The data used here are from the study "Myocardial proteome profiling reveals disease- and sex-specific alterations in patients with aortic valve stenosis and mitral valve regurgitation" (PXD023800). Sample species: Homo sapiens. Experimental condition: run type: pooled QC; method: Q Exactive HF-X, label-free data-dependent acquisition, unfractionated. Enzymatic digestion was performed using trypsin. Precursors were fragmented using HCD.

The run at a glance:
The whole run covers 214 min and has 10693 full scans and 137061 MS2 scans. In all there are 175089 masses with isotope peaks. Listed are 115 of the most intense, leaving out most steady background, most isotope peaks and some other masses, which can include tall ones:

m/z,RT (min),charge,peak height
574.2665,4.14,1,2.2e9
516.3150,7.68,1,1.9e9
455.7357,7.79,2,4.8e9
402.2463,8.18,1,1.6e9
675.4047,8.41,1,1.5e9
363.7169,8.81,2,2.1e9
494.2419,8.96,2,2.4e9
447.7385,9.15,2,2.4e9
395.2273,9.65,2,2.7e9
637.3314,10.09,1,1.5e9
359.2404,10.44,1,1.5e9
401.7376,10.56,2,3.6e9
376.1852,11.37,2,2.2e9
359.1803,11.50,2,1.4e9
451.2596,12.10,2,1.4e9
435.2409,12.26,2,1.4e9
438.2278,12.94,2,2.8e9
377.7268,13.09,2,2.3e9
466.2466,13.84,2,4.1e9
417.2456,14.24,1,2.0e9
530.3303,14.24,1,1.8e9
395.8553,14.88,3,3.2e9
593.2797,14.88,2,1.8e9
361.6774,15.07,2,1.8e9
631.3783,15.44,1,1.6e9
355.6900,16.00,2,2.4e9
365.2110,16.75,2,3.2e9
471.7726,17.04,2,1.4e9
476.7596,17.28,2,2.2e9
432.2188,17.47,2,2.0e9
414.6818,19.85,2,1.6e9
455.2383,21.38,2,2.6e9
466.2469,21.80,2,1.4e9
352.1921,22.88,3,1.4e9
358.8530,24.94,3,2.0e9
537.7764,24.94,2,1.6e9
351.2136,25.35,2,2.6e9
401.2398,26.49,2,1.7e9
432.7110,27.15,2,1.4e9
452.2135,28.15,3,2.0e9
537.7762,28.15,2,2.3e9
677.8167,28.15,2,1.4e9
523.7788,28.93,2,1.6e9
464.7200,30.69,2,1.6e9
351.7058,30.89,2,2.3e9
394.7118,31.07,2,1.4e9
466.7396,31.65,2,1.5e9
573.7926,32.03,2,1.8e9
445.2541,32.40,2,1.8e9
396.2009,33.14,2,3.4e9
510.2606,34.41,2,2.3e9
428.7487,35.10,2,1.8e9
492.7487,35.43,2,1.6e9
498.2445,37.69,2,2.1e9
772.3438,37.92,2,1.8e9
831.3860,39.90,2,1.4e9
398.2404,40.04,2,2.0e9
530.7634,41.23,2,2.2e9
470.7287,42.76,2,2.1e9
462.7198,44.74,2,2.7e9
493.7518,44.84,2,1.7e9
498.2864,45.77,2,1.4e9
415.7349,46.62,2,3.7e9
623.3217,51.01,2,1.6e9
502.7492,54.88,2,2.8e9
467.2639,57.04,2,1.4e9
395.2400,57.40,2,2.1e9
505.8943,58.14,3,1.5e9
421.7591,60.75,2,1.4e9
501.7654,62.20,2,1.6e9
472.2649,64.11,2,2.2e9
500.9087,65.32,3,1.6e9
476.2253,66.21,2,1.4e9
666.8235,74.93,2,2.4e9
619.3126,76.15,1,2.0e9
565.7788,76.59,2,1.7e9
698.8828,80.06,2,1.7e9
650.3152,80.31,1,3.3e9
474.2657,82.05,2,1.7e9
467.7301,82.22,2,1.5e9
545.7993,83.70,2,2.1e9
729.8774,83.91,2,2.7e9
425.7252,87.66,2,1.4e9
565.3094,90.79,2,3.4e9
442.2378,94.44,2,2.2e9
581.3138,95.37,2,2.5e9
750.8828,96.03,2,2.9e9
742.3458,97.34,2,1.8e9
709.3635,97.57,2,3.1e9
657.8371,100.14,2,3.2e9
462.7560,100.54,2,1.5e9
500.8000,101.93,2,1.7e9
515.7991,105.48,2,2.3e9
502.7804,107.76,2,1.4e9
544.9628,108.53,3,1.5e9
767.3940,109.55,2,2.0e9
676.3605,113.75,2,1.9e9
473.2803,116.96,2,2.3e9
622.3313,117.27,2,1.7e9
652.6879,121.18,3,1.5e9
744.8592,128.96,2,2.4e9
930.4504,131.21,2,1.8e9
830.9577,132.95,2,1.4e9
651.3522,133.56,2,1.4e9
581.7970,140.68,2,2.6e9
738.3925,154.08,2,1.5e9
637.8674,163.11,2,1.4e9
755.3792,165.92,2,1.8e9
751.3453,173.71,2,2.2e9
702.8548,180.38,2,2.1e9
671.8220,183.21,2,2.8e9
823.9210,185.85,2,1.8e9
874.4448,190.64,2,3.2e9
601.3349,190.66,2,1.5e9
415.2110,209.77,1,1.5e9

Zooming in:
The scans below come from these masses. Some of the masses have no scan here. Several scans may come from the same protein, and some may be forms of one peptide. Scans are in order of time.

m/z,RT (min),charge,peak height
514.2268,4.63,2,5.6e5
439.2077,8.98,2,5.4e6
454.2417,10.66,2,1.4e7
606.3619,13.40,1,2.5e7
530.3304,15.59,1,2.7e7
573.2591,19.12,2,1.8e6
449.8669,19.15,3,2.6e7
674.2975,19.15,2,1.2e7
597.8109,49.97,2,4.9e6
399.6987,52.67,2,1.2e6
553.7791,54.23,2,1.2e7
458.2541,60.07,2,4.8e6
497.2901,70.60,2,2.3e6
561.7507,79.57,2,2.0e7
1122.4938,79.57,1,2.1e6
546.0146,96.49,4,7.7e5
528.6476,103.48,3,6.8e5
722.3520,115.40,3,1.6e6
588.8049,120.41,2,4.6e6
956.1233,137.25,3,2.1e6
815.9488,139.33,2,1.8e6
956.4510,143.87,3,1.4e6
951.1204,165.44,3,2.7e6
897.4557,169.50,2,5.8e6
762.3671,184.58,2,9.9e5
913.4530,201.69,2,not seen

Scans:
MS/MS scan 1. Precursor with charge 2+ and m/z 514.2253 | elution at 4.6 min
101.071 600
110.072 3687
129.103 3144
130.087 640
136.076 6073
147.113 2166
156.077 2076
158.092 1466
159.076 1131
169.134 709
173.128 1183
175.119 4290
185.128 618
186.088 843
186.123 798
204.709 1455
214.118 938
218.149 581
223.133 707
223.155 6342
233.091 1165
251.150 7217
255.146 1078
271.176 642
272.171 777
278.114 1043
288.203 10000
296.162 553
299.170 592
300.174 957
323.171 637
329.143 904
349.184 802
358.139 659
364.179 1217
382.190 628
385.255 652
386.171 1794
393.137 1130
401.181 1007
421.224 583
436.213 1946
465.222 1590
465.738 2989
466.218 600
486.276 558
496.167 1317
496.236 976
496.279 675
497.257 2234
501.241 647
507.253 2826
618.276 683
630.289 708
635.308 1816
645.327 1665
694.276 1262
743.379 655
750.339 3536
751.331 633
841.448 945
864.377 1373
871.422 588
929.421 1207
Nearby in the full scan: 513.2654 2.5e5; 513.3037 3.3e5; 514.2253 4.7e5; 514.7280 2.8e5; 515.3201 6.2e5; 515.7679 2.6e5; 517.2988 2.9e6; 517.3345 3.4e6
Sequence: YNDQASSSR, near certain
Source protein: Serine/threonine-protein phosphatase 2A regulatory subunit B'' subunit alpha (PPP2R3A, Q06190)
Fragment matches:
immonium Y	136.076
y(1)	175.119
y(7)	750.339
y(5)	507.253
y(4)	436.213
y(6)	635.308
y(1)-NH3	158.092
y(8)	864.377
b(3)	393.137
b(2)	278.114
y(3)	349.184
y(6)-NH3	618.276
immonium Q	101.071

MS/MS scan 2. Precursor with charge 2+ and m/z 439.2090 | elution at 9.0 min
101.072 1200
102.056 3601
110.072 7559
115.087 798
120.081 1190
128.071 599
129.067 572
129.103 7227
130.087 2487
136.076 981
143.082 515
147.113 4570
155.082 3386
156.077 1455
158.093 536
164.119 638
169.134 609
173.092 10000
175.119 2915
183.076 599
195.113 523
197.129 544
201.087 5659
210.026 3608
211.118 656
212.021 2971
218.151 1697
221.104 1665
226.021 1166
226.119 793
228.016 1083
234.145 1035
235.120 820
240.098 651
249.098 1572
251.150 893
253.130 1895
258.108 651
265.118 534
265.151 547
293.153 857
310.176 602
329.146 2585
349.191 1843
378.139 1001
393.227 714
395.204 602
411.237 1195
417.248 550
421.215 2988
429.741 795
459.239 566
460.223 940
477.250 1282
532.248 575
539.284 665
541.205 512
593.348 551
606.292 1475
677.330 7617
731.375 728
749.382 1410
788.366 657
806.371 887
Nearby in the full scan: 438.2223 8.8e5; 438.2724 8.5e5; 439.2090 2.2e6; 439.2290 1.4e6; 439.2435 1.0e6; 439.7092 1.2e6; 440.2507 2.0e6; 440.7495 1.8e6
Sequence: AEAEQMAK, near certain
Source protein: Flotillin-1 (FLOT1, O75955)
Fragment matches:
a(2)	173.092
y(6)	677.330
y(1)-H2O	129.103
b(2)	201.087
y(1)	147.113
immonium E	102.056
AEQ internal	329.146
y(1)-NH3	130.087
y(3)	349.191
y(2)	218.151
y(5)	606.292
y(4)	477.250
immonium Q	101.072
y(4)-NH3	460.223
y(7)	806.371
y(7)-H2O	788.366
b(2)-H2O	183.076
y(4)-H2O	459.239

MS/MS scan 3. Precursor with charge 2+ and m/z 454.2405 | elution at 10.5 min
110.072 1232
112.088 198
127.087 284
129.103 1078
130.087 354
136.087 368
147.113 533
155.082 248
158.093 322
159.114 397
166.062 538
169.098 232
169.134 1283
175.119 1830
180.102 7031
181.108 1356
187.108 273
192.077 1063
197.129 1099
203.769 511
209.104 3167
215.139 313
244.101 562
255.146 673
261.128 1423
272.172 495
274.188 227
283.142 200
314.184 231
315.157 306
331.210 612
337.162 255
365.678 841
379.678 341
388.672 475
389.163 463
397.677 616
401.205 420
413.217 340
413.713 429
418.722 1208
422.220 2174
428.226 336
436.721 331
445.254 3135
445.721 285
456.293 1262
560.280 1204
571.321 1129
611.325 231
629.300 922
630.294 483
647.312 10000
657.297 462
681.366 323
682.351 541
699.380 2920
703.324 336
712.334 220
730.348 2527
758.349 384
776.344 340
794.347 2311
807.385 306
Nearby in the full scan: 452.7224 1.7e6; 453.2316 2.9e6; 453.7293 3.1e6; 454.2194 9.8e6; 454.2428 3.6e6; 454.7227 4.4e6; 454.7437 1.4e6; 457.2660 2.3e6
Sequence: AHQDALPR, near certain
Source protein: Carnitine O-acetyltransferase (CRAT, P43155)
Fragment matches:
b(2)	209.104
y(6)	699.380
y(1)	175.119
a(2)	181.108
y(4)	456.293
immonium H	110.072
y(7)^2	418.722
y(5)	571.321
y(2)-NH3	255.146
y(6)-NH3	682.351
y(2)	272.172
y(6)-H2O	681.366
y(1)-NH3	158.093
b(3)	337.162
immonium R-NH3	112.088
Probable second peptide in the scan: LM[Oxidation]SDNGVR [z=2] - b(2) 261.128, y(2) 274.188, y(3) 331.210, y(4) 445.254, y(5) 560.280, y(6) 647.312, y(7) 794.347

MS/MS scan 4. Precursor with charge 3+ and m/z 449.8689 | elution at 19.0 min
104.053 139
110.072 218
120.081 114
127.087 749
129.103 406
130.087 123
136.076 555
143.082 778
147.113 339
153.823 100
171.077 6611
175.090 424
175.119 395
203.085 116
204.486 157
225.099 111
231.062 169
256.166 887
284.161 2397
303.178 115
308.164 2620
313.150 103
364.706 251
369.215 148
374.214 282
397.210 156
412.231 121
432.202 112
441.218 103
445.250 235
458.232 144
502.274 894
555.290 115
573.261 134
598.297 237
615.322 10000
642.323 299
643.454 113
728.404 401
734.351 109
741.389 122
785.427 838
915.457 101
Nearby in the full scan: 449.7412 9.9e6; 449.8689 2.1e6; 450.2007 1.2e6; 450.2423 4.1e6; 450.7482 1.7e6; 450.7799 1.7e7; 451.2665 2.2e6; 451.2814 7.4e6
Sequence: AMDDSSVTEHQK, very likely
Source protein: Carnitine O-acetyltransferase (CRAT, P43155)
Fragment matches:
a(2)	175.090
y(1)-H2O	129.103
y(1)	147.113
y(5)	642.323
immonium H	110.072
y(8)^2	458.232
immonium M	104.053
y(10)^2	573.261
y(1)-NH3	130.087
y(6)	741.389
y(3)	412.231
b(2)	203.085
y(5)-NH3^2	313.150
y(8)	915.457

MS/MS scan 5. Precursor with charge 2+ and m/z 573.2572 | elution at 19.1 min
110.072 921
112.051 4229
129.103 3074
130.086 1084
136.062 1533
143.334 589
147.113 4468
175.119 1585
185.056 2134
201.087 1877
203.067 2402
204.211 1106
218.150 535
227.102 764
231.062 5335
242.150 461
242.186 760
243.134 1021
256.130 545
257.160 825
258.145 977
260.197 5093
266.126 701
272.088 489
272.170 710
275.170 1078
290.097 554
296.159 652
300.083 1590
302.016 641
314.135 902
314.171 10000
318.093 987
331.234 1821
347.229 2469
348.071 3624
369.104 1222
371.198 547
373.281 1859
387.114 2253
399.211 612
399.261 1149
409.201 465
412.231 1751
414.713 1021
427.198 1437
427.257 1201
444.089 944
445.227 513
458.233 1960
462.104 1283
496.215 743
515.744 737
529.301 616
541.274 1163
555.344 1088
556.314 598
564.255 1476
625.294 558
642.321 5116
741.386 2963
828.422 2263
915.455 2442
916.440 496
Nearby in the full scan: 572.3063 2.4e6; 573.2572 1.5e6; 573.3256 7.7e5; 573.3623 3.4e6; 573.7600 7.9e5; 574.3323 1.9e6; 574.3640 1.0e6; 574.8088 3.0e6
Compared with scan 4, this peptide measures about 202.09 Da lighter. The two peak together, so the shorter may have broken off the longer in the ion source. Shared peaks include that scan's y(1), y(3), y(5), y(6), y(8) and y(8)^2.
Sequence: DDSSVTEHQK, near certain
Source protein: Carnitine O-acetyltransferase (CRAT, P43155)
Fragment matches:
b(2)	231.062
y(5)	642.321
y(1)	147.113
y(1)-H2O	129.103
y(6)	741.386
y(8)	915.455
a(2)	203.067
y(7)	828.422
b(4)-H2O	387.114
y(8)^2	458.233
y(3)	412.231
b(3)-H2O	300.083
p-H2O^2	564.255
y(4)	541.274
y(1)-NH3	130.086
y(2)	275.170
y(7)^2	414.713
b(3)	318.093
y(2)-NH3	258.145
immonium H	110.072
y(2)-H2O	257.160
TEHQ internal	496.215
y(9)^2	515.744
HQ internal	266.126
y(5)-NH3	625.294
a(3)	290.097
y(6)^2	371.198

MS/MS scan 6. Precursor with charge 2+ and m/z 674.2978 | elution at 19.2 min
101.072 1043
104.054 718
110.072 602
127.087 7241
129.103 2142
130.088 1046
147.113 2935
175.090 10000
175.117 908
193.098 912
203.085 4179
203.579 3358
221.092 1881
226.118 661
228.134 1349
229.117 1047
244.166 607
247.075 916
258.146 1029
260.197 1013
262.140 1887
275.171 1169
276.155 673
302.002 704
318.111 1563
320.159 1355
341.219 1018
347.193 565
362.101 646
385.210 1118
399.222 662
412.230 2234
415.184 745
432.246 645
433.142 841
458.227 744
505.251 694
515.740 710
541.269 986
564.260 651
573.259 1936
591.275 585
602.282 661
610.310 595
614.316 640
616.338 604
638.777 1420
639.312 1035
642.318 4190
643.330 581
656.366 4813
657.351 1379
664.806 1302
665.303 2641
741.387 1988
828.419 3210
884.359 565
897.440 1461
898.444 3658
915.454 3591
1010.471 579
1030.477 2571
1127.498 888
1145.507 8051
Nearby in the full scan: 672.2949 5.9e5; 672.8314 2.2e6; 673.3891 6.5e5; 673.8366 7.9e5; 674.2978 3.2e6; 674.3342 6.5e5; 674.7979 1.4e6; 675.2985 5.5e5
The same neutral mass as scan 4, at another charge and at about the same time. The peaks in common include scan 4's b(2), y(1), y(3), y(5), y(6), y(8), y(8)^2 and y(10)^2.
Sequence: AMDDSSVTEHQK, near certain
Source protein: Carnitine O-acetyltransferase (CRAT, P43155)
Fragment matches:
a(2)	175.090
y(10)	1145.507
y(5)	642.318
b(2)	203.085
y(8)	915.454
y(7)	828.419
y(1)	147.113
y(9)	1030.477
y(3)	412.230
y(1)-H2O	129.103
y(6)	741.387
y(10)^2	573.259
b(3)	318.111
y(8)-H2O	897.440
y(11)^2	638.777
y(2)	275.171
y(1)-NH3	130.088
immonium Q	101.072
y(2)-NH3	258.146
y(4)	541.269
MD internal	247.075
y(10)-H2O	1127.498
b(4)	433.142
y(8)^2	458.227
immonium M	104.054
y(9)^2	515.740
MDD internal	362.101
immonium H	110.072

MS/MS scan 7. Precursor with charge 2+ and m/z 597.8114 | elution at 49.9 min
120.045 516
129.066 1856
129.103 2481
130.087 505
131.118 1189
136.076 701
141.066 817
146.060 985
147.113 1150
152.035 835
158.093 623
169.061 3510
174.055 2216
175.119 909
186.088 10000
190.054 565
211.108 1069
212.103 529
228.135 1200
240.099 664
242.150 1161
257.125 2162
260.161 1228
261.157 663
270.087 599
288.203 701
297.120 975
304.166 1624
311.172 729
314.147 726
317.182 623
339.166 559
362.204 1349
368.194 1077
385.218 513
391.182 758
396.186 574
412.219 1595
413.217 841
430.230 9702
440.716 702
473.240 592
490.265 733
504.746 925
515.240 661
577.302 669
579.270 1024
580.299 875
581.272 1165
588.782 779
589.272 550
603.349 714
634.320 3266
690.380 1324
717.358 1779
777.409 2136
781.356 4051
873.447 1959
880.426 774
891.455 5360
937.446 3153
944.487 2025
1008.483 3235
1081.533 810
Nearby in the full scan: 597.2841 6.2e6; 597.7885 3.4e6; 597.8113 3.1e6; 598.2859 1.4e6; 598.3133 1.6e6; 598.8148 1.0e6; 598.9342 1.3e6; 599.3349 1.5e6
Sequence: IW[Trp->Kynurenin]NSSLQTNK, very likely
Source protein: Carnitine O-acetyltransferase (CRAT, P43155)
Fragment matches:
y(8)	891.455
y(1)-H2O	129.103
y(7)	777.409
y(8)-H2O	873.447
b(2)	304.166
y(3)	362.204
y(6)	690.380
y(1)	147.113
y(9)	1081.533
y(4)	490.265
y(5)	603.349
y(2)	261.157
y(4)-NH3	473.240
y(1)-NH3	130.087

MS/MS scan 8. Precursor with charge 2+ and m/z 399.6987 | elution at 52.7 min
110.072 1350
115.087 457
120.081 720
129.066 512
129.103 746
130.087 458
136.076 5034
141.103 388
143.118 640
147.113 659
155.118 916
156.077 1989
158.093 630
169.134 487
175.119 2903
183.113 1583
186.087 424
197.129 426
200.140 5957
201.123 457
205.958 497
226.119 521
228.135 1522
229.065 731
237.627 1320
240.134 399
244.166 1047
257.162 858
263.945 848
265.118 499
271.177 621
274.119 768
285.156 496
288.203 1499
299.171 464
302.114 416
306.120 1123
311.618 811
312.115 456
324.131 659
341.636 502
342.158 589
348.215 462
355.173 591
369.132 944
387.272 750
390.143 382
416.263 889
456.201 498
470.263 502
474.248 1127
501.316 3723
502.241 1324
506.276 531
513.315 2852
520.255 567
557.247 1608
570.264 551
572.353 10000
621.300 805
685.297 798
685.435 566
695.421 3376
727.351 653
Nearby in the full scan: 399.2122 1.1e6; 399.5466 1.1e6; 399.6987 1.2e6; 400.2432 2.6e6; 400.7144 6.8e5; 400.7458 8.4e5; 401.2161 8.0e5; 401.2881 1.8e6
Sequence: AGLTNWH, very likely
Source protein: Histone-lysine N-methyltransferase SMYD1 (SMYD1, Q8NB12)
Fragment matches:
y(1)	156.077
y(4)	557.247
immonium H	110.072
y(6)	727.351
y(6)-H2O^2	355.173
y(2)	342.158
b(2)	129.066
y(3)	456.201

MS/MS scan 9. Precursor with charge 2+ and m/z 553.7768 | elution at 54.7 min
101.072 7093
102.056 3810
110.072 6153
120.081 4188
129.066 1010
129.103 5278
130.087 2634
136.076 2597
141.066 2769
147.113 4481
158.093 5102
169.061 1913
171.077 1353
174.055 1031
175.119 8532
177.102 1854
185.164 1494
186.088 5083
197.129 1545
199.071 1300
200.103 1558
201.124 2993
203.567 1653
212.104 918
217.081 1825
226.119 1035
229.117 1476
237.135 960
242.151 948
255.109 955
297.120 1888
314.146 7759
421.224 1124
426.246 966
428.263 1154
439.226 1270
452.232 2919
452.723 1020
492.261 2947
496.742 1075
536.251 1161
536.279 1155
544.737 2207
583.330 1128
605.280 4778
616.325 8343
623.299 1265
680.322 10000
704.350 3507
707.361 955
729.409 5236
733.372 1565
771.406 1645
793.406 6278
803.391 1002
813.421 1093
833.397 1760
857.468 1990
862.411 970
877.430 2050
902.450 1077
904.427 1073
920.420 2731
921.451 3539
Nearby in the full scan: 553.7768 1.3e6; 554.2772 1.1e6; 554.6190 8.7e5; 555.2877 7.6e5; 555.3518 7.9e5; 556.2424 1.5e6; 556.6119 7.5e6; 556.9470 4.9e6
Sequence: NAQLGMAVM[Oxidation]R, near certain
Source protein: Histone-lysine N-methyltransferase SMYD1 (SMYD1, Q8NB12)
Fragment matches:
y(6)	680.322
y(1)	175.119
y(6)-CH4SO	616.325
b(3)	314.146
immonium Q	101.072
y(7)	793.406
y(7)-CH4SO	729.409
a(2)	158.093
b(2)	186.088
y(4)	492.261
y(8)-CH4SO	857.468
b(2)-NH3	169.061
b(3)-NH3	297.120
y(5)	623.299
y(4)-CH4SO	428.263
y(3)	421.224
y(8)-NH3^2	452.723

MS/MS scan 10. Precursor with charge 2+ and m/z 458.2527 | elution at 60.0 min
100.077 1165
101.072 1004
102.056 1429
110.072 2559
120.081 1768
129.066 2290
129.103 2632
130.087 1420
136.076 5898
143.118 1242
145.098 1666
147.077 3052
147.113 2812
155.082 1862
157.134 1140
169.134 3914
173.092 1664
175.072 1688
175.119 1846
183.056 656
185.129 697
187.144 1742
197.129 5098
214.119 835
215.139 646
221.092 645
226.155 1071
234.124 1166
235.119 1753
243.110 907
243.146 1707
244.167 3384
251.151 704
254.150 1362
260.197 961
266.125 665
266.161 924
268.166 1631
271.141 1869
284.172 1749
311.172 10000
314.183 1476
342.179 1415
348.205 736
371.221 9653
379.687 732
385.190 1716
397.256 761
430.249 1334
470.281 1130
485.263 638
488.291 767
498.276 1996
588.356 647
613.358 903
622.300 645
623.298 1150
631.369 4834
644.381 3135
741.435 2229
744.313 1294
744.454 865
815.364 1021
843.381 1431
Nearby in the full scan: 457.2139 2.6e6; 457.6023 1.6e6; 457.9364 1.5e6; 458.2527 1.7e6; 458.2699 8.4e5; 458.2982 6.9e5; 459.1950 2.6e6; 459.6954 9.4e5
Sequence: SSPGVMLPK, near certain
Source protein: Carnitine O-acetyltransferase (CRAT, P43155)
Fragment matches:
y(7)^2	371.221
y(2)	244.167
y(6)	644.381
a(2)	147.077
y(1)	147.113
y(1)-H2O	129.103
y(7)	741.435
PGVML internal	498.276
PGVM internal	385.190
b(2)	175.072
y(6)-NH3^2	314.183
y(1)-NH3	130.087
PGV internal	254.150
y(4)-H2O	470.281
y(2)-H2O	226.155
y(4)	488.291

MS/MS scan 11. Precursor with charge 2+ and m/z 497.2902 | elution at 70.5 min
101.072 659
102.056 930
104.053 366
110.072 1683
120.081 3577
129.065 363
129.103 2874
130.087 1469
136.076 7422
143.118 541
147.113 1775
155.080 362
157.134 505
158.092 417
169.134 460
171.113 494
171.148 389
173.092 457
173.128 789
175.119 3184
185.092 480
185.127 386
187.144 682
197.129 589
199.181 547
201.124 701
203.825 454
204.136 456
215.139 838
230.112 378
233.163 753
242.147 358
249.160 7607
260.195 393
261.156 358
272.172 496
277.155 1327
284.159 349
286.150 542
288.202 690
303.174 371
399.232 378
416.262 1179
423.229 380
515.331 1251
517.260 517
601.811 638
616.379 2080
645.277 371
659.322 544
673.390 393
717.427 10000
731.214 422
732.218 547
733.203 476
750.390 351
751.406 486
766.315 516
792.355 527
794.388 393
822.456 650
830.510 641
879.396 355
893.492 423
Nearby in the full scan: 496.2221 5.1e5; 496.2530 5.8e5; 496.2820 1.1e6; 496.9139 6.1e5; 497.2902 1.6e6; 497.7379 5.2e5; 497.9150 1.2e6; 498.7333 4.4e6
Sequence: YITTVIQR, near certain
Source protein: Serine/threonine-protein phosphatase 2A regulatory subunit B'' subunit alpha (PPP2R3A, Q06190) (or a close relative)
Fragment matches:
y(6)	717.427
a(2)	249.160
immonium Y	136.076
y(1)	175.119
y(5)	616.379
b(2)	277.155
y(4)	515.331
y(3)	416.262
IT internal	215.139
TV-CO internal	173.128
TV internal	201.124
IT-CO internal	187.144
immonium Q	101.072
y(7)	830.510
IT-H2O internal	197.129
y(2)-NH3	286.150
y(1)-NH3	158.092
b(6)-H2O	673.390
y(3)-NH3	399.232
y(2)	303.174

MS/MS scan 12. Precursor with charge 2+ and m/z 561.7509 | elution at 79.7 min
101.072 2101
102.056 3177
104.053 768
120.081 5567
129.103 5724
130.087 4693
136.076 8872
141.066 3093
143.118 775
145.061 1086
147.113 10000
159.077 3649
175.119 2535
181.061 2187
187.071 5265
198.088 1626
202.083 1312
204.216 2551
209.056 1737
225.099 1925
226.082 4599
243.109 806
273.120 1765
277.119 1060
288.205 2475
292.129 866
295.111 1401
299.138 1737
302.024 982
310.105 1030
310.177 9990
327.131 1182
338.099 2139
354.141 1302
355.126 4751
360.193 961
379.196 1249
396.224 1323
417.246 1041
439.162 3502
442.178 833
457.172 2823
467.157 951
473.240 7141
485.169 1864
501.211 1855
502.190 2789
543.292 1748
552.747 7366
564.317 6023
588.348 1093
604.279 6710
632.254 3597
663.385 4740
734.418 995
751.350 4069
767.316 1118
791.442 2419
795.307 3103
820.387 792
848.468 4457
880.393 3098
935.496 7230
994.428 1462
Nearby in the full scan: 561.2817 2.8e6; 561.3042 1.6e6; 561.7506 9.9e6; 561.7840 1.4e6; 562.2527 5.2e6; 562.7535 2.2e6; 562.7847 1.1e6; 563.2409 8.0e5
Sequence: QNEFMYYK, near certain
Source protein: Histone-lysine N-methyltransferase SMYD1 (SMYD1, Q8NB12)
Fragment matches:
y(1)	147.113
y(2)	310.177
immonium Y	136.076
p-H2O^2	552.747
y(3)	473.240
y(4)	604.279
y(1)-H2O	129.103
immonium F	120.081
b(3)-NH3	355.126
y(1)-NH3	130.087
b(2)-NH3	226.082
y(5)	751.350
b(5)-H2O	632.254
immonium E	102.056
b(6)-H2O	795.307
y(6)	880.393
b(4)-NH3	502.190
a(1)	101.072
b(2)-H2O	225.099
b(4)-H2O	501.211
y(7)	994.428
MY internal	295.111
b(3)-H2O	354.141
EF internal	277.119
FMY internal	442.178
b(2)	243.109
immonium M	104.053
Probable second peptide in the scan: GESGGAVFLER [z=2] - y(1) 175.119, b(2) 187.071, y(3) 417.246, y(4) 564.317, y(5) 663.385, y(6) 734.418, y(7) 791.442, y(8) 848.468, y(9) 935.496

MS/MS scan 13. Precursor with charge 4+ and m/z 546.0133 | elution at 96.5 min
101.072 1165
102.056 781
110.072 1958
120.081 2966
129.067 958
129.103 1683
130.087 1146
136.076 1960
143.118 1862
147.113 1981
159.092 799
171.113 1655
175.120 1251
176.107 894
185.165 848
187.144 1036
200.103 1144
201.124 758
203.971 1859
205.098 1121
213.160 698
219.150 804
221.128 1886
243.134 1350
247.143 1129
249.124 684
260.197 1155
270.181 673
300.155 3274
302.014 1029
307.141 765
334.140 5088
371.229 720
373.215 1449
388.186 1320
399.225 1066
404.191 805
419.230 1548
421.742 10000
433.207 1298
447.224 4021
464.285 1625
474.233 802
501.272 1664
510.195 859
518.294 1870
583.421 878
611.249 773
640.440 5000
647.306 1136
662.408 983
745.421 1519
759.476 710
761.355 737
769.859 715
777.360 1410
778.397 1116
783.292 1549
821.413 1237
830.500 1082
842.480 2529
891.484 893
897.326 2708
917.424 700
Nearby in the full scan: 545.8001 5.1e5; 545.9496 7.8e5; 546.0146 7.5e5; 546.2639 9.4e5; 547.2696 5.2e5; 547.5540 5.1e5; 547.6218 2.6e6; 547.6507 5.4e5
Sequence: AGLTNWHAGNIEVGHGM[Oxidation]IC[Carbamidomethyl]K, very likely
Source protein: Histone-lysine N-methyltransferase SMYD1 (SMYD1, Q8NB12)
Fragment matches:
y(1)	147.113
immonium H	110.072
y(1)-H2O	129.103
a(2)	101.072
y(1)-NH3	130.087
y(17)^3	647.306
b(2)	129.067
immonium W	159.092
immonium E	102.056
y(2)	307.141
y(6)	761.355
y(14)^2	769.859
y(8)	917.424
Probable second peptide in the scan: HNEETGDNVGPLIIK [z=3] - y(2) 260.197, b(4) 510.195, y(5) 583.421, y(6) 640.440, b(7) 783.292

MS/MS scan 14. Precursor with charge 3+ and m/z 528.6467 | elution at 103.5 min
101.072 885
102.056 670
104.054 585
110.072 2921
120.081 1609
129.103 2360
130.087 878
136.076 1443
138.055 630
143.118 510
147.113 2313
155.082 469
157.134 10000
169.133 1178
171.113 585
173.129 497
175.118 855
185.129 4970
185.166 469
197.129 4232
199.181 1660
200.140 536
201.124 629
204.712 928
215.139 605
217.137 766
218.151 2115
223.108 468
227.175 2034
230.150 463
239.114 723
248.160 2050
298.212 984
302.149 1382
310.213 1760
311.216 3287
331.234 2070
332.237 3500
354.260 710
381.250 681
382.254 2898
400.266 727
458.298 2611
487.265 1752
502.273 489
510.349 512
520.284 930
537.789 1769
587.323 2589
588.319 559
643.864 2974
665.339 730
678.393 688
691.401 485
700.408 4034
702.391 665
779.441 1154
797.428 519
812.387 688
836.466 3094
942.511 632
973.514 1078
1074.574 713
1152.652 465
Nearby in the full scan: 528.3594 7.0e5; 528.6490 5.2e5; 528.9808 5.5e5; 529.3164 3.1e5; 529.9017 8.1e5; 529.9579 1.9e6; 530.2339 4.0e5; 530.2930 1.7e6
Sequence: AILLVTHGPSHPITK, near certain
Source protein: Histone-lysine N-methyltransferase SMYD1 (SMYD1, Q8NB12)
Fragment matches:
a(2)	157.134
b(2)	185.129
IT-H2O internal	197.129
y(13)^2	700.408
y(8)	836.466
y(12)^2	643.864
immonium H	110.072
y(4)	458.298
y(11)^2	587.323
y(1)-H2O	129.103
y(1)	147.113
y(2)	248.160
IL internal	227.175
y(10)^2	537.789
y(9)^2	487.265
IL-CO internal	199.181
y(7)	779.441
y(9)	973.514
b(3)	298.212
y(1)-NH3	130.087
TH internal	239.114
y(10)	1074.574
VT internal	201.124
IT internal	215.139
VT-CO internal	173.129
y(13)-H2O^2	691.401
GP internal	155.082
y(2)-H2O	230.150

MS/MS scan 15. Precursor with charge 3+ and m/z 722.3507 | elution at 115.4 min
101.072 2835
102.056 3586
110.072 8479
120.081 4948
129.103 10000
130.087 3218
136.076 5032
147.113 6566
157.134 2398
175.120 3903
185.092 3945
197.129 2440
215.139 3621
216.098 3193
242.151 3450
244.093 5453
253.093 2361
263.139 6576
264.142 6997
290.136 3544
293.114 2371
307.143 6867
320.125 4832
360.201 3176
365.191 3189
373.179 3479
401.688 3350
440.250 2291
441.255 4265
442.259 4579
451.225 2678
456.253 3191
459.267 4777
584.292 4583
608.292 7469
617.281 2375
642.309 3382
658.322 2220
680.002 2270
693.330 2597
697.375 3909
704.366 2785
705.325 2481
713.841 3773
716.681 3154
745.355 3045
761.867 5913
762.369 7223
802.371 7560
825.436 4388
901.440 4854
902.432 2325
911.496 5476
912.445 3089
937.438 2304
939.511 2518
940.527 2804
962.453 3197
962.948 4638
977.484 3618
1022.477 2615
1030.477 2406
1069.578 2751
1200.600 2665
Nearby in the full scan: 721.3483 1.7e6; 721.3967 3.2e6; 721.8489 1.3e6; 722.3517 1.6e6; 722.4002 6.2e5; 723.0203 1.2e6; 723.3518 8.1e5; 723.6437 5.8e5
Compared with scan 13, the neutral mass is about 15.99 Da lighter. The peaks in common include scan 13's y(1) and y(2). Moved by the same mass, divided by the ion's charge: that scan's y(6) to 745.355, y(8) to 901.440, y(14)^2 to 761.867.
Sequence: AGLTNWHAGNIEVGHGMIC[Carbamidomethyl]K, near certain
Source protein: Histone-lysine N-methyltransferase SMYD1 (SMYD1, Q8NB12)
Fragment matches:
y(1)-H2O	129.103
immonium H	110.072
y(7)	802.371
y(5)	608.292
b(7)-H2O	762.369
y(2)	307.143
y(1)	147.113
y(14)^2	761.867
y(8)	901.440
y(17)^2+i	962.948
immonium E	102.056
y(6)^2	373.179
b(3)	242.151
y(7)^2	401.688
y(1)-NH3	130.087
y(17)^2	962.453
p-NH3^3	716.681
y(6)	745.355
a(2)	101.072
y(8)^2	451.225
b(10)	1022.477
y(13)^2	693.330
y(9)	1030.477

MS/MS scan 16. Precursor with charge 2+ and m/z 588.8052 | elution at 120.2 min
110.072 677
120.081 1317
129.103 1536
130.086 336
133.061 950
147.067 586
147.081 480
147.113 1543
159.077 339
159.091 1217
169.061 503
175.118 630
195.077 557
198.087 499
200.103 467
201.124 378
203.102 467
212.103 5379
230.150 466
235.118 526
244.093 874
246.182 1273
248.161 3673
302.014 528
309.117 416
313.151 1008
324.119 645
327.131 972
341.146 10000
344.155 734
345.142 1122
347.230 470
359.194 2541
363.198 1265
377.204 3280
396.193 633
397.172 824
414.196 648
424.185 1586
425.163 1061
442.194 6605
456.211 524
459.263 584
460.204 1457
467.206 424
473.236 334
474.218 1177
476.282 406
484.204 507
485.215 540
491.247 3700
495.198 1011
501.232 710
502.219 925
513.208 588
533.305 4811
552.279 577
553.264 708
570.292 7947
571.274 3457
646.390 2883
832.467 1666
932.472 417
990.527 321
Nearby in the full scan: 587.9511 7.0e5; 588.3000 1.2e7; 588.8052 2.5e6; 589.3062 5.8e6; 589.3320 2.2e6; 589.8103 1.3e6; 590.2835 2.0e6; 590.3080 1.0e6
Sequence: EGGTWLGISTR, near certain
Source protein: Transport and Golgi organization protein 2 homolog (TANGO2, Q6ICL3)
Fragment matches:
y(5)	533.305
y(6)	646.390
y(7)	832.467
y(3)	363.198
immonium W	159.091
b(4)	345.142
b(4)-H2O	327.131
b(3)	244.093
y(1)	175.118
b(5)-H2O	513.208
y(4)-NH3	459.263
b(2)-H2O	169.061
y(4)	476.282
a(2)	159.077
y(9)	990.527

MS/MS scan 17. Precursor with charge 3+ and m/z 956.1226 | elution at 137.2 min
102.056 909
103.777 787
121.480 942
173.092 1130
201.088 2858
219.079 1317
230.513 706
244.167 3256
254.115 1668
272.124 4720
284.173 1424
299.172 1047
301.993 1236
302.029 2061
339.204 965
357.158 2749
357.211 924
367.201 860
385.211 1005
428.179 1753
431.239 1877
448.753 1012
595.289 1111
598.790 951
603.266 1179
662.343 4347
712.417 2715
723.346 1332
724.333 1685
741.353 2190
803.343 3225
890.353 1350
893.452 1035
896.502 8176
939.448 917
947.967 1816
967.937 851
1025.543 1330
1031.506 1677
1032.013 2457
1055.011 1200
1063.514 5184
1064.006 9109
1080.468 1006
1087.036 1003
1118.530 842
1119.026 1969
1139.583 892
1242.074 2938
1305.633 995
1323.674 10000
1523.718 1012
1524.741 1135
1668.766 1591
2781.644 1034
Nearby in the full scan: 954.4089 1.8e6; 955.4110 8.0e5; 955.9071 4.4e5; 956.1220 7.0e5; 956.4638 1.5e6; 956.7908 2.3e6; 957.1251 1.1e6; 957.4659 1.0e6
Sequence: EAALNNQPMQVM[Oxidation]AEPSNEPSPALFHK, likely; EAALNNQPM[Oxidation]QVMAEPSNEPSPALFHK, long shot
Source protein: Histone-lysine N-methyltransferase SMYD1 (SMYD1, Q8NB12)
Fragment matches, taking the likeliest candidate:
y(12)	1323.674
y(19)^2+i	1064.006
y(8)	896.502
y(19)^2	1063.514
b(3)	272.124
y(12)^2	662.343
b(2)	201.088
QPM internal	357.158
y(6)	712.417
y(19)-CH4SO^2+i	1032.013
b(7)	741.353
y(20)-NH3^2	1119.026
y(3)	431.239
EPSN internal	428.179
b(7)-NH3	724.333
y(19)-CH4SO^2	1031.506
b(3)-H2O	254.115
y(2)	284.173
b(7)-H2O	723.346
y(9)	1025.543
M[Oxidation]A internal	219.079
PMQVM[Oxidation] internal	603.266
a(2)	173.092
b(6)-H2O	595.289
ALN internal	299.172
y(8)^2	448.753
b(10)-NH3	1080.468
b(4)	385.211
a(1)	102.056
y(10)	1139.583
b(4)-H2O	367.201
y(20)-H2O^2	1118.530

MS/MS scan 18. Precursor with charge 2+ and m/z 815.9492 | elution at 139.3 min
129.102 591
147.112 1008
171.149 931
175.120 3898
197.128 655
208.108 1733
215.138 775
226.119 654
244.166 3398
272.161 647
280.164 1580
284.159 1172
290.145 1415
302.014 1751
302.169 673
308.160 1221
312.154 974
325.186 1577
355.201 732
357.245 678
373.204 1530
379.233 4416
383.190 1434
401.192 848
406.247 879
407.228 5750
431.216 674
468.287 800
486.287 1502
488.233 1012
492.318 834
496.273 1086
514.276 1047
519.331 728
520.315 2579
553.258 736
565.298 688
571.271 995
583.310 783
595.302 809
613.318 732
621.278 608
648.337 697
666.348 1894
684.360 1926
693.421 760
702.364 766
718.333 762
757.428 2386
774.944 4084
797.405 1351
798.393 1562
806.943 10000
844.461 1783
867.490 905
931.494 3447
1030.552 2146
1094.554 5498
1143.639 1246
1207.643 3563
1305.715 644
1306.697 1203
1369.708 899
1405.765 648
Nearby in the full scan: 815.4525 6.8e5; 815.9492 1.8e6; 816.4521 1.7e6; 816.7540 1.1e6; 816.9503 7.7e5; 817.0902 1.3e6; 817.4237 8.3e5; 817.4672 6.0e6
Sequence: QPVVIYSSPGVM[Oxidation]LPK, near certain
Source protein: Carnitine O-acetyltransferase (CRAT, P43155)
Fragment matches:
p-H2O^2	806.943
b(4)-NH3	407.228
y(10)	1094.554
y(11)	1207.643
y(9)	931.494
y(2)	244.166
b(5)-NH3	520.315
y(7)	757.428
y(10)-CH4SO	1030.552
y(8)	844.461
b(2)-H2O	208.108
b(3)	325.186
y(11)-CH4SO	1143.639
b(3)-NH3	308.160
y(12)	1306.697
y(1)	147.112
y(9)-CH4SO	867.490
b(13)-H2O	1369.708
b(4)-H2O	406.247
b(5)-H2O	519.331
y(3)	357.245
PV internal	197.128
b(2)	226.119
y(13)	1405.765
y(1)-H2O	129.102

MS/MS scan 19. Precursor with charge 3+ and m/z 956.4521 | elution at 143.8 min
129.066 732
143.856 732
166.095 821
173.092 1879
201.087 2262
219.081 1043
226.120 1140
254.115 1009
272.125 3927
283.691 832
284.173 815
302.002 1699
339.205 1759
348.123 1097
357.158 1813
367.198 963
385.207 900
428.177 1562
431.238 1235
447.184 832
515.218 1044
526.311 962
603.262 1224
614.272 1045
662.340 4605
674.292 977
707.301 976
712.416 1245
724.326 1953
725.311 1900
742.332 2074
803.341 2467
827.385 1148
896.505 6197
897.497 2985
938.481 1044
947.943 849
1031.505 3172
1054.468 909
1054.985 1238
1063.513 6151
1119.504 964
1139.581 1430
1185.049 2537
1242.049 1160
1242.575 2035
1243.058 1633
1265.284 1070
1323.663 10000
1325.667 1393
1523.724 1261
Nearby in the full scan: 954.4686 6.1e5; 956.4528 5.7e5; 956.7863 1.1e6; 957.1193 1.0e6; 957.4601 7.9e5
Sequence: EAALNN[Deamidated]QPMQVM[Oxidation]AEPSNEPSPALFHK, toss-up; EAALNN[Deamidated]QPM[Oxidation]QVMAEPSNEPSPALFHK, long shot; EAALNN[Deamidated]QP[Oxidation]MQVMAEPSNEPSPALFHK, long shot; EAALNNQ[Deamidated]PM[Oxidation]QVMAEPSNEPSPALFHK, long shot
Source protein: Histone-lysine N-methyltransferase SMYD1 (SMYD1, Q8NB12)
Fragment matches, taking the likeliest candidate:
y(12)	1323.663
y(8)	896.505
y(19)^2	1063.513
y(12)^2	662.340
b(3)	272.125
y(19)-CH4SO^2	1031.505
y(21)^2	1185.049
b(2)	201.087
b(7)	742.332
b(7)-H2O	724.326
b(7)-NH3	725.311
a(2)	173.092
QPM internal	357.158
EPSN internal	428.177
y(10)	1139.581
y(14)	1523.724
y(6)	712.416
y(19)-NH3^2	1054.985
y(3)	431.238
PMQVM[Oxidation] internal	603.262
y(22)^2	1242.049
y(15)-NH3^2	827.385
QP internal	226.120
M[Oxidation]AE internal	348.123
b(6)	614.272
M[Oxidation]A internal	219.081
b(3)-H2O	254.115
b(4)-H2O	367.198
y(4)-H2O	526.311
b(4)	385.207
y(2)	284.173

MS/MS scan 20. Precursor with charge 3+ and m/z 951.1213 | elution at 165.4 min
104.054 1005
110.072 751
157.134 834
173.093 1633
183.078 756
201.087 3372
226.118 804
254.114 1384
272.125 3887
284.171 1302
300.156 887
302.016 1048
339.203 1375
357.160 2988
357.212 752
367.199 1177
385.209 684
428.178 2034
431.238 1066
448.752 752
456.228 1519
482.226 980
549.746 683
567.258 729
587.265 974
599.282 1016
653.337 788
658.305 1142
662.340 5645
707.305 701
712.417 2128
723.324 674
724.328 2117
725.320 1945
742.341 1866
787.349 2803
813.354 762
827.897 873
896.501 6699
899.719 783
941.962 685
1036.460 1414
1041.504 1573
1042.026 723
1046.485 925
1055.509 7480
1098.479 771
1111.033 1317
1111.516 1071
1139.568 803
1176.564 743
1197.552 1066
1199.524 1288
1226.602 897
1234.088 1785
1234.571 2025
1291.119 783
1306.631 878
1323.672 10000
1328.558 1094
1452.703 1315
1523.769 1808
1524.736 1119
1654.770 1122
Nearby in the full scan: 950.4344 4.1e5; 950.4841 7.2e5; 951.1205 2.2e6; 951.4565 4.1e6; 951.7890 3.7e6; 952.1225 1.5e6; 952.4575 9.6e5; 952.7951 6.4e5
Sequence: EAALN[Deamidated]NQPMQVMAEPSNEPSPALFHK, very likely
Source protein: Histone-lysine N-methyltransferase SMYD1 (SMYD1, Q8NB12)
Fragment matches:
y(12)	1323.672
y(19)^2	1055.509
y(8)	896.501
y(12)^2	662.340
b(3)	272.125
b(2)	201.087
QPM internal	357.160
y(6)	712.417
b(7)-H2O	724.328
EPSN internal	428.178
b(7)-NH3	725.320
b(7)	742.341
y(14)	1523.769
y(22)^2	1234.088
a(2)	173.093
PMQV internal	456.228
b(3)-H2O	254.114
y(20)-NH3^2	1111.033
y(13)	1452.703
y(2)	284.171
b(4)-H2O	367.199
PMQVMA internal	658.305
y(15)	1654.770
b(11)	1197.552
y(3)	431.238
immonium M	104.054
b(5)-H2O	482.226
PMQVM internal	587.265
y(19)-H2O^2	1046.485
y(11)	1226.602
ALN[Deamidated] internal	300.156
y(12)-NH3	1306.631
y(15)^2	827.897
QP internal	226.118
y(10)	1139.568
y(12)-H2O^2	653.337
b(10)	1098.479
b(2)-H2O	183.078
a(4)	357.212
y(8)^2	448.752
immonium H	110.072
y(21)^2	1176.564
b(4)	385.209

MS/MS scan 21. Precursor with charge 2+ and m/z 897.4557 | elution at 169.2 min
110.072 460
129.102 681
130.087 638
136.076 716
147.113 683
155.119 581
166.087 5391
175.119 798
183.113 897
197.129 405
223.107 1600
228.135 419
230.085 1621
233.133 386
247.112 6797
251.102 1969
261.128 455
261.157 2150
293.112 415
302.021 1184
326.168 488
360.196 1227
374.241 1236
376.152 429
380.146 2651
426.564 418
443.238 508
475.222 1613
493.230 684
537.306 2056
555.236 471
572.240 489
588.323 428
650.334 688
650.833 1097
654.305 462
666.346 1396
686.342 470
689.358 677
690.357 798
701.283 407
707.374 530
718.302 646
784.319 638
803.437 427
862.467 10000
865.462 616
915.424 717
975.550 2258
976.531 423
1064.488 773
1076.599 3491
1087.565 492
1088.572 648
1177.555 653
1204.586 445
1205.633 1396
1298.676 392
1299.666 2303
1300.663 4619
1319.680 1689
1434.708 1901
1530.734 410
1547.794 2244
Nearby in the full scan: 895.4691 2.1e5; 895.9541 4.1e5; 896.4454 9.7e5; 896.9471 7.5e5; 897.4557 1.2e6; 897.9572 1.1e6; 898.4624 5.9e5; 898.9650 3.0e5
Sequence: VM[Oxidation]IDNETLPVEYLGGK, near certain
Source protein: Carnitine O-acetyltransferase (CRAT, P43155)
Fragment matches:
y(8)	862.467
b(2)	247.112
y(10)	1076.599
y(9)	975.550
y(14)	1547.794
y(3)	261.157
y(5)	537.306
y(13)	1434.708
y(12)	1319.680
b(4)	475.222
y(6)	666.346
y(11)	1205.633
y(4)	374.241
b(3)	360.196
b(2)-CH4SO	183.113
b(8)-NH3	915.424
immonium Y	136.076
y(1)	147.113
y(1)-H2O	129.102
b(6)	718.302
y(1)-NH3	130.087
b(5)-NH3	572.240
b(6)-CH4SO	654.305
M[Oxidation]I internal	261.128
M[Oxidation]ID internal	376.152
LGG internal	228.135
EY internal	293.112
b(6)-NH3	701.283
PV internal	197.129
M[Oxidation]I-CO internal	233.133

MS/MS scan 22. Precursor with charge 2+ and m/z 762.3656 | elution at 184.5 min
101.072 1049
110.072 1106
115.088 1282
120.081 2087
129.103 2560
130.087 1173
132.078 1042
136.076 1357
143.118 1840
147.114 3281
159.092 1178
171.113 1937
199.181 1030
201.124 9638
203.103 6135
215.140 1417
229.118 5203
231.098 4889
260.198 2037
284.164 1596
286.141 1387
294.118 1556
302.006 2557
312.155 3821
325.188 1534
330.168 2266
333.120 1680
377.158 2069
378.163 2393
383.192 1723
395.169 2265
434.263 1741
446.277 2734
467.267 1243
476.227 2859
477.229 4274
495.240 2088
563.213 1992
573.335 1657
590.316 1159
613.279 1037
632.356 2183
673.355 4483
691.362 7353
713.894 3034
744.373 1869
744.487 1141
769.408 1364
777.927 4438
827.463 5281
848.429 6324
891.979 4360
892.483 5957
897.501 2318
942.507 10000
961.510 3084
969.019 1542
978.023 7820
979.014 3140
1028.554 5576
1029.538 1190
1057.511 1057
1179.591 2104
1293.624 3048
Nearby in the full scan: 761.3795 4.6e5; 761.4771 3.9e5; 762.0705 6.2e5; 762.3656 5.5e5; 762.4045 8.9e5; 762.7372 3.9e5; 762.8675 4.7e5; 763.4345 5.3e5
Sequence: TENW[Dioxidation]LSEWWLK, very likely
Source protein: Carnitine O-acetyltransferase (CRAT, P43155)
Fragment matches:
y(6)	848.429
a(2)	203.103
b(2)	231.098
LSE-H2O internal	312.155
y(1)	147.114
y(7)	961.510
y(9)	1293.624
y(3)	446.277
y(1)-H2O	129.103
LSE internal	330.168
y(4)	632.356
y(8)	1179.591
y(2)	260.198
b(4)	563.213
y(5)-NH3	744.373
immonium W	159.092
y(1)-NH3	130.087

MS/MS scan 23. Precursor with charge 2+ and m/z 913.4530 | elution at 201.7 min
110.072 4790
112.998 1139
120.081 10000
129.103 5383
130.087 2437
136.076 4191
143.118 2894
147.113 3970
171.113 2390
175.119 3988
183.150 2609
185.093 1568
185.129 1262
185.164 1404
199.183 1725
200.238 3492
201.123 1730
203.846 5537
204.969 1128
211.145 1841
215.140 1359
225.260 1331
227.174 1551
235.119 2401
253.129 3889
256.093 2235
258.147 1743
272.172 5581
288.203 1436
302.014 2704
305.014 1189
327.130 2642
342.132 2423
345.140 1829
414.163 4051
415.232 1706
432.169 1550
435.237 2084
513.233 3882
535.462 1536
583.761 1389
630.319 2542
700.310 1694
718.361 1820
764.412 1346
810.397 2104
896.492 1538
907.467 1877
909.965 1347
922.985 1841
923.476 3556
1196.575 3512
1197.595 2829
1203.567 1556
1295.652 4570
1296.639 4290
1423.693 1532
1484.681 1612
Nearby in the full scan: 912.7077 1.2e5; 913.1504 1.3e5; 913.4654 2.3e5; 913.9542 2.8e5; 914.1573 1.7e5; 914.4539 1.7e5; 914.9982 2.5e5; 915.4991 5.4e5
Sequence: [Formyl]-SGTASVVC[Carbamidomethyl]LLNNFYPR, toss-up; S[Formyl]GTASVVC[Carbamidomethyl]LLNNFYPR, long shot; SGT[Formyl]ASVVC[Carbamidomethyl]LLNNFYPR, long shot
Source protein: Immunoglobulin kappa light chain (P0DOX7) (or a close relative)
Fragment matches, taking the likeliest candidate:
immonium F	120.081
y(2)	272.172
y(10)	1295.652
immonium Y	136.076
b(5)-H2O	414.163
y(1)	175.119
b(6)-H2O	513.233
y(7)	923.476
y(9)	1196.575
b(4)-H2O	327.130
b(7)	630.319
b(3)-H2O	256.093
y(6)	810.397
y(3)	435.237
b(4)	345.140
ASV internal	258.147
b(5)	432.169

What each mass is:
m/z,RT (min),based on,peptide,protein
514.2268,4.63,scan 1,YNDQASSSR,PPP2R3A
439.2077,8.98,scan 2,AEAEQMAK,FLOT1
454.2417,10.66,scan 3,AHQDALPR,CRAT
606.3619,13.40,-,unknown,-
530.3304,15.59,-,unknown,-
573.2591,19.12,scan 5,DDSSVTEHQK,CRAT
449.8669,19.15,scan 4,AMDDSSVTEHQK,CRAT
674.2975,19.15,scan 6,AMDDSSVTEHQK,CRAT
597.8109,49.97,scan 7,IW[Trp->Kynurenin]NSSLQTNK,CRAT
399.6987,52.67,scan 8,AGLTNWH,SMYD1
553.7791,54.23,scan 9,NAQLGMAVM[Oxidation]R,SMYD1
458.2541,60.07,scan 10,SSPGVMLPK,CRAT
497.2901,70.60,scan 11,YITTVIQR,PPP2R3A (or a close relative)
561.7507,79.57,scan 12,QNEFMYYK,SMYD1
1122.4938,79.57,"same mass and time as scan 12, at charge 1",QNEFMYYK,SMYD1
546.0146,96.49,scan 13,AGLTNWHAGNIEVGHGM[Oxidation]IC[Carbamidomethyl]K,SMYD1
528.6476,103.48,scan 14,AILLVTHGPSHPITK,SMYD1
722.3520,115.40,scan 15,AGLTNWHAGNIEVGHGMIC[Carbamidomethyl]K,SMYD1
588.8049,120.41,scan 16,EGGTWLGISTR,TANGO2
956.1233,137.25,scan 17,EAALNNQPMQVM[Oxidation]AEPSNEPSPALFHK (site uncertain),SMYD1
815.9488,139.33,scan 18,QPVVIYSSPGVM[Oxidation]LPK,CRAT
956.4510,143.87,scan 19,EAALNN[Deamidated]QPMQVM[Oxidation]AEPSNEPSPALFHK (site uncertain),SMYD1
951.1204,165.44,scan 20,EAALN[Deamidated]NQPMQVMAEPSNEPSPALFHK,SMYD1
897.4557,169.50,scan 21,VM[Oxidation]IDNETLPVEYLGGK,CRAT
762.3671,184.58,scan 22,TENW[Dioxidation]LSEWWLK,CRAT
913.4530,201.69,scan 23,[Formyl]-SGTASVVC[Carbamidomethyl]LLNNFYPR (site uncertain),Immunoglobulin kappa light chain (P0DOX7) (or a close relative)

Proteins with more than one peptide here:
- Scans 1 and 11: 2 peptides of Serine/threonine-protein phosphatase 2A regulatory subunit B'' subunit alpha (PPP2R3A, Q06190). These scans cover residues 845-852 and 926-934 of its 1150 residues. 1 of the peptides could also come from a close relative.
- Scans 3, 4, 5, 6, 7, 10, 18, 21 and 22: 8 peptides of Carnitine O-acetyltransferase (CRAT, P43155). These scans cover residues 30-37, 94-104, 112-126, 151-166, 236-245 and 481-492 of its 626 residues.
- Scans 8, 9, 12, 13, 14, 15, 17, 19 and 20: 6 peptides of Histone-lysine N-methyltransferase SMYD1 (SMYD1, Q8NB12). These scans cover residues 389-418, 421-435, 453-460 and 463-488 of its 490 residues.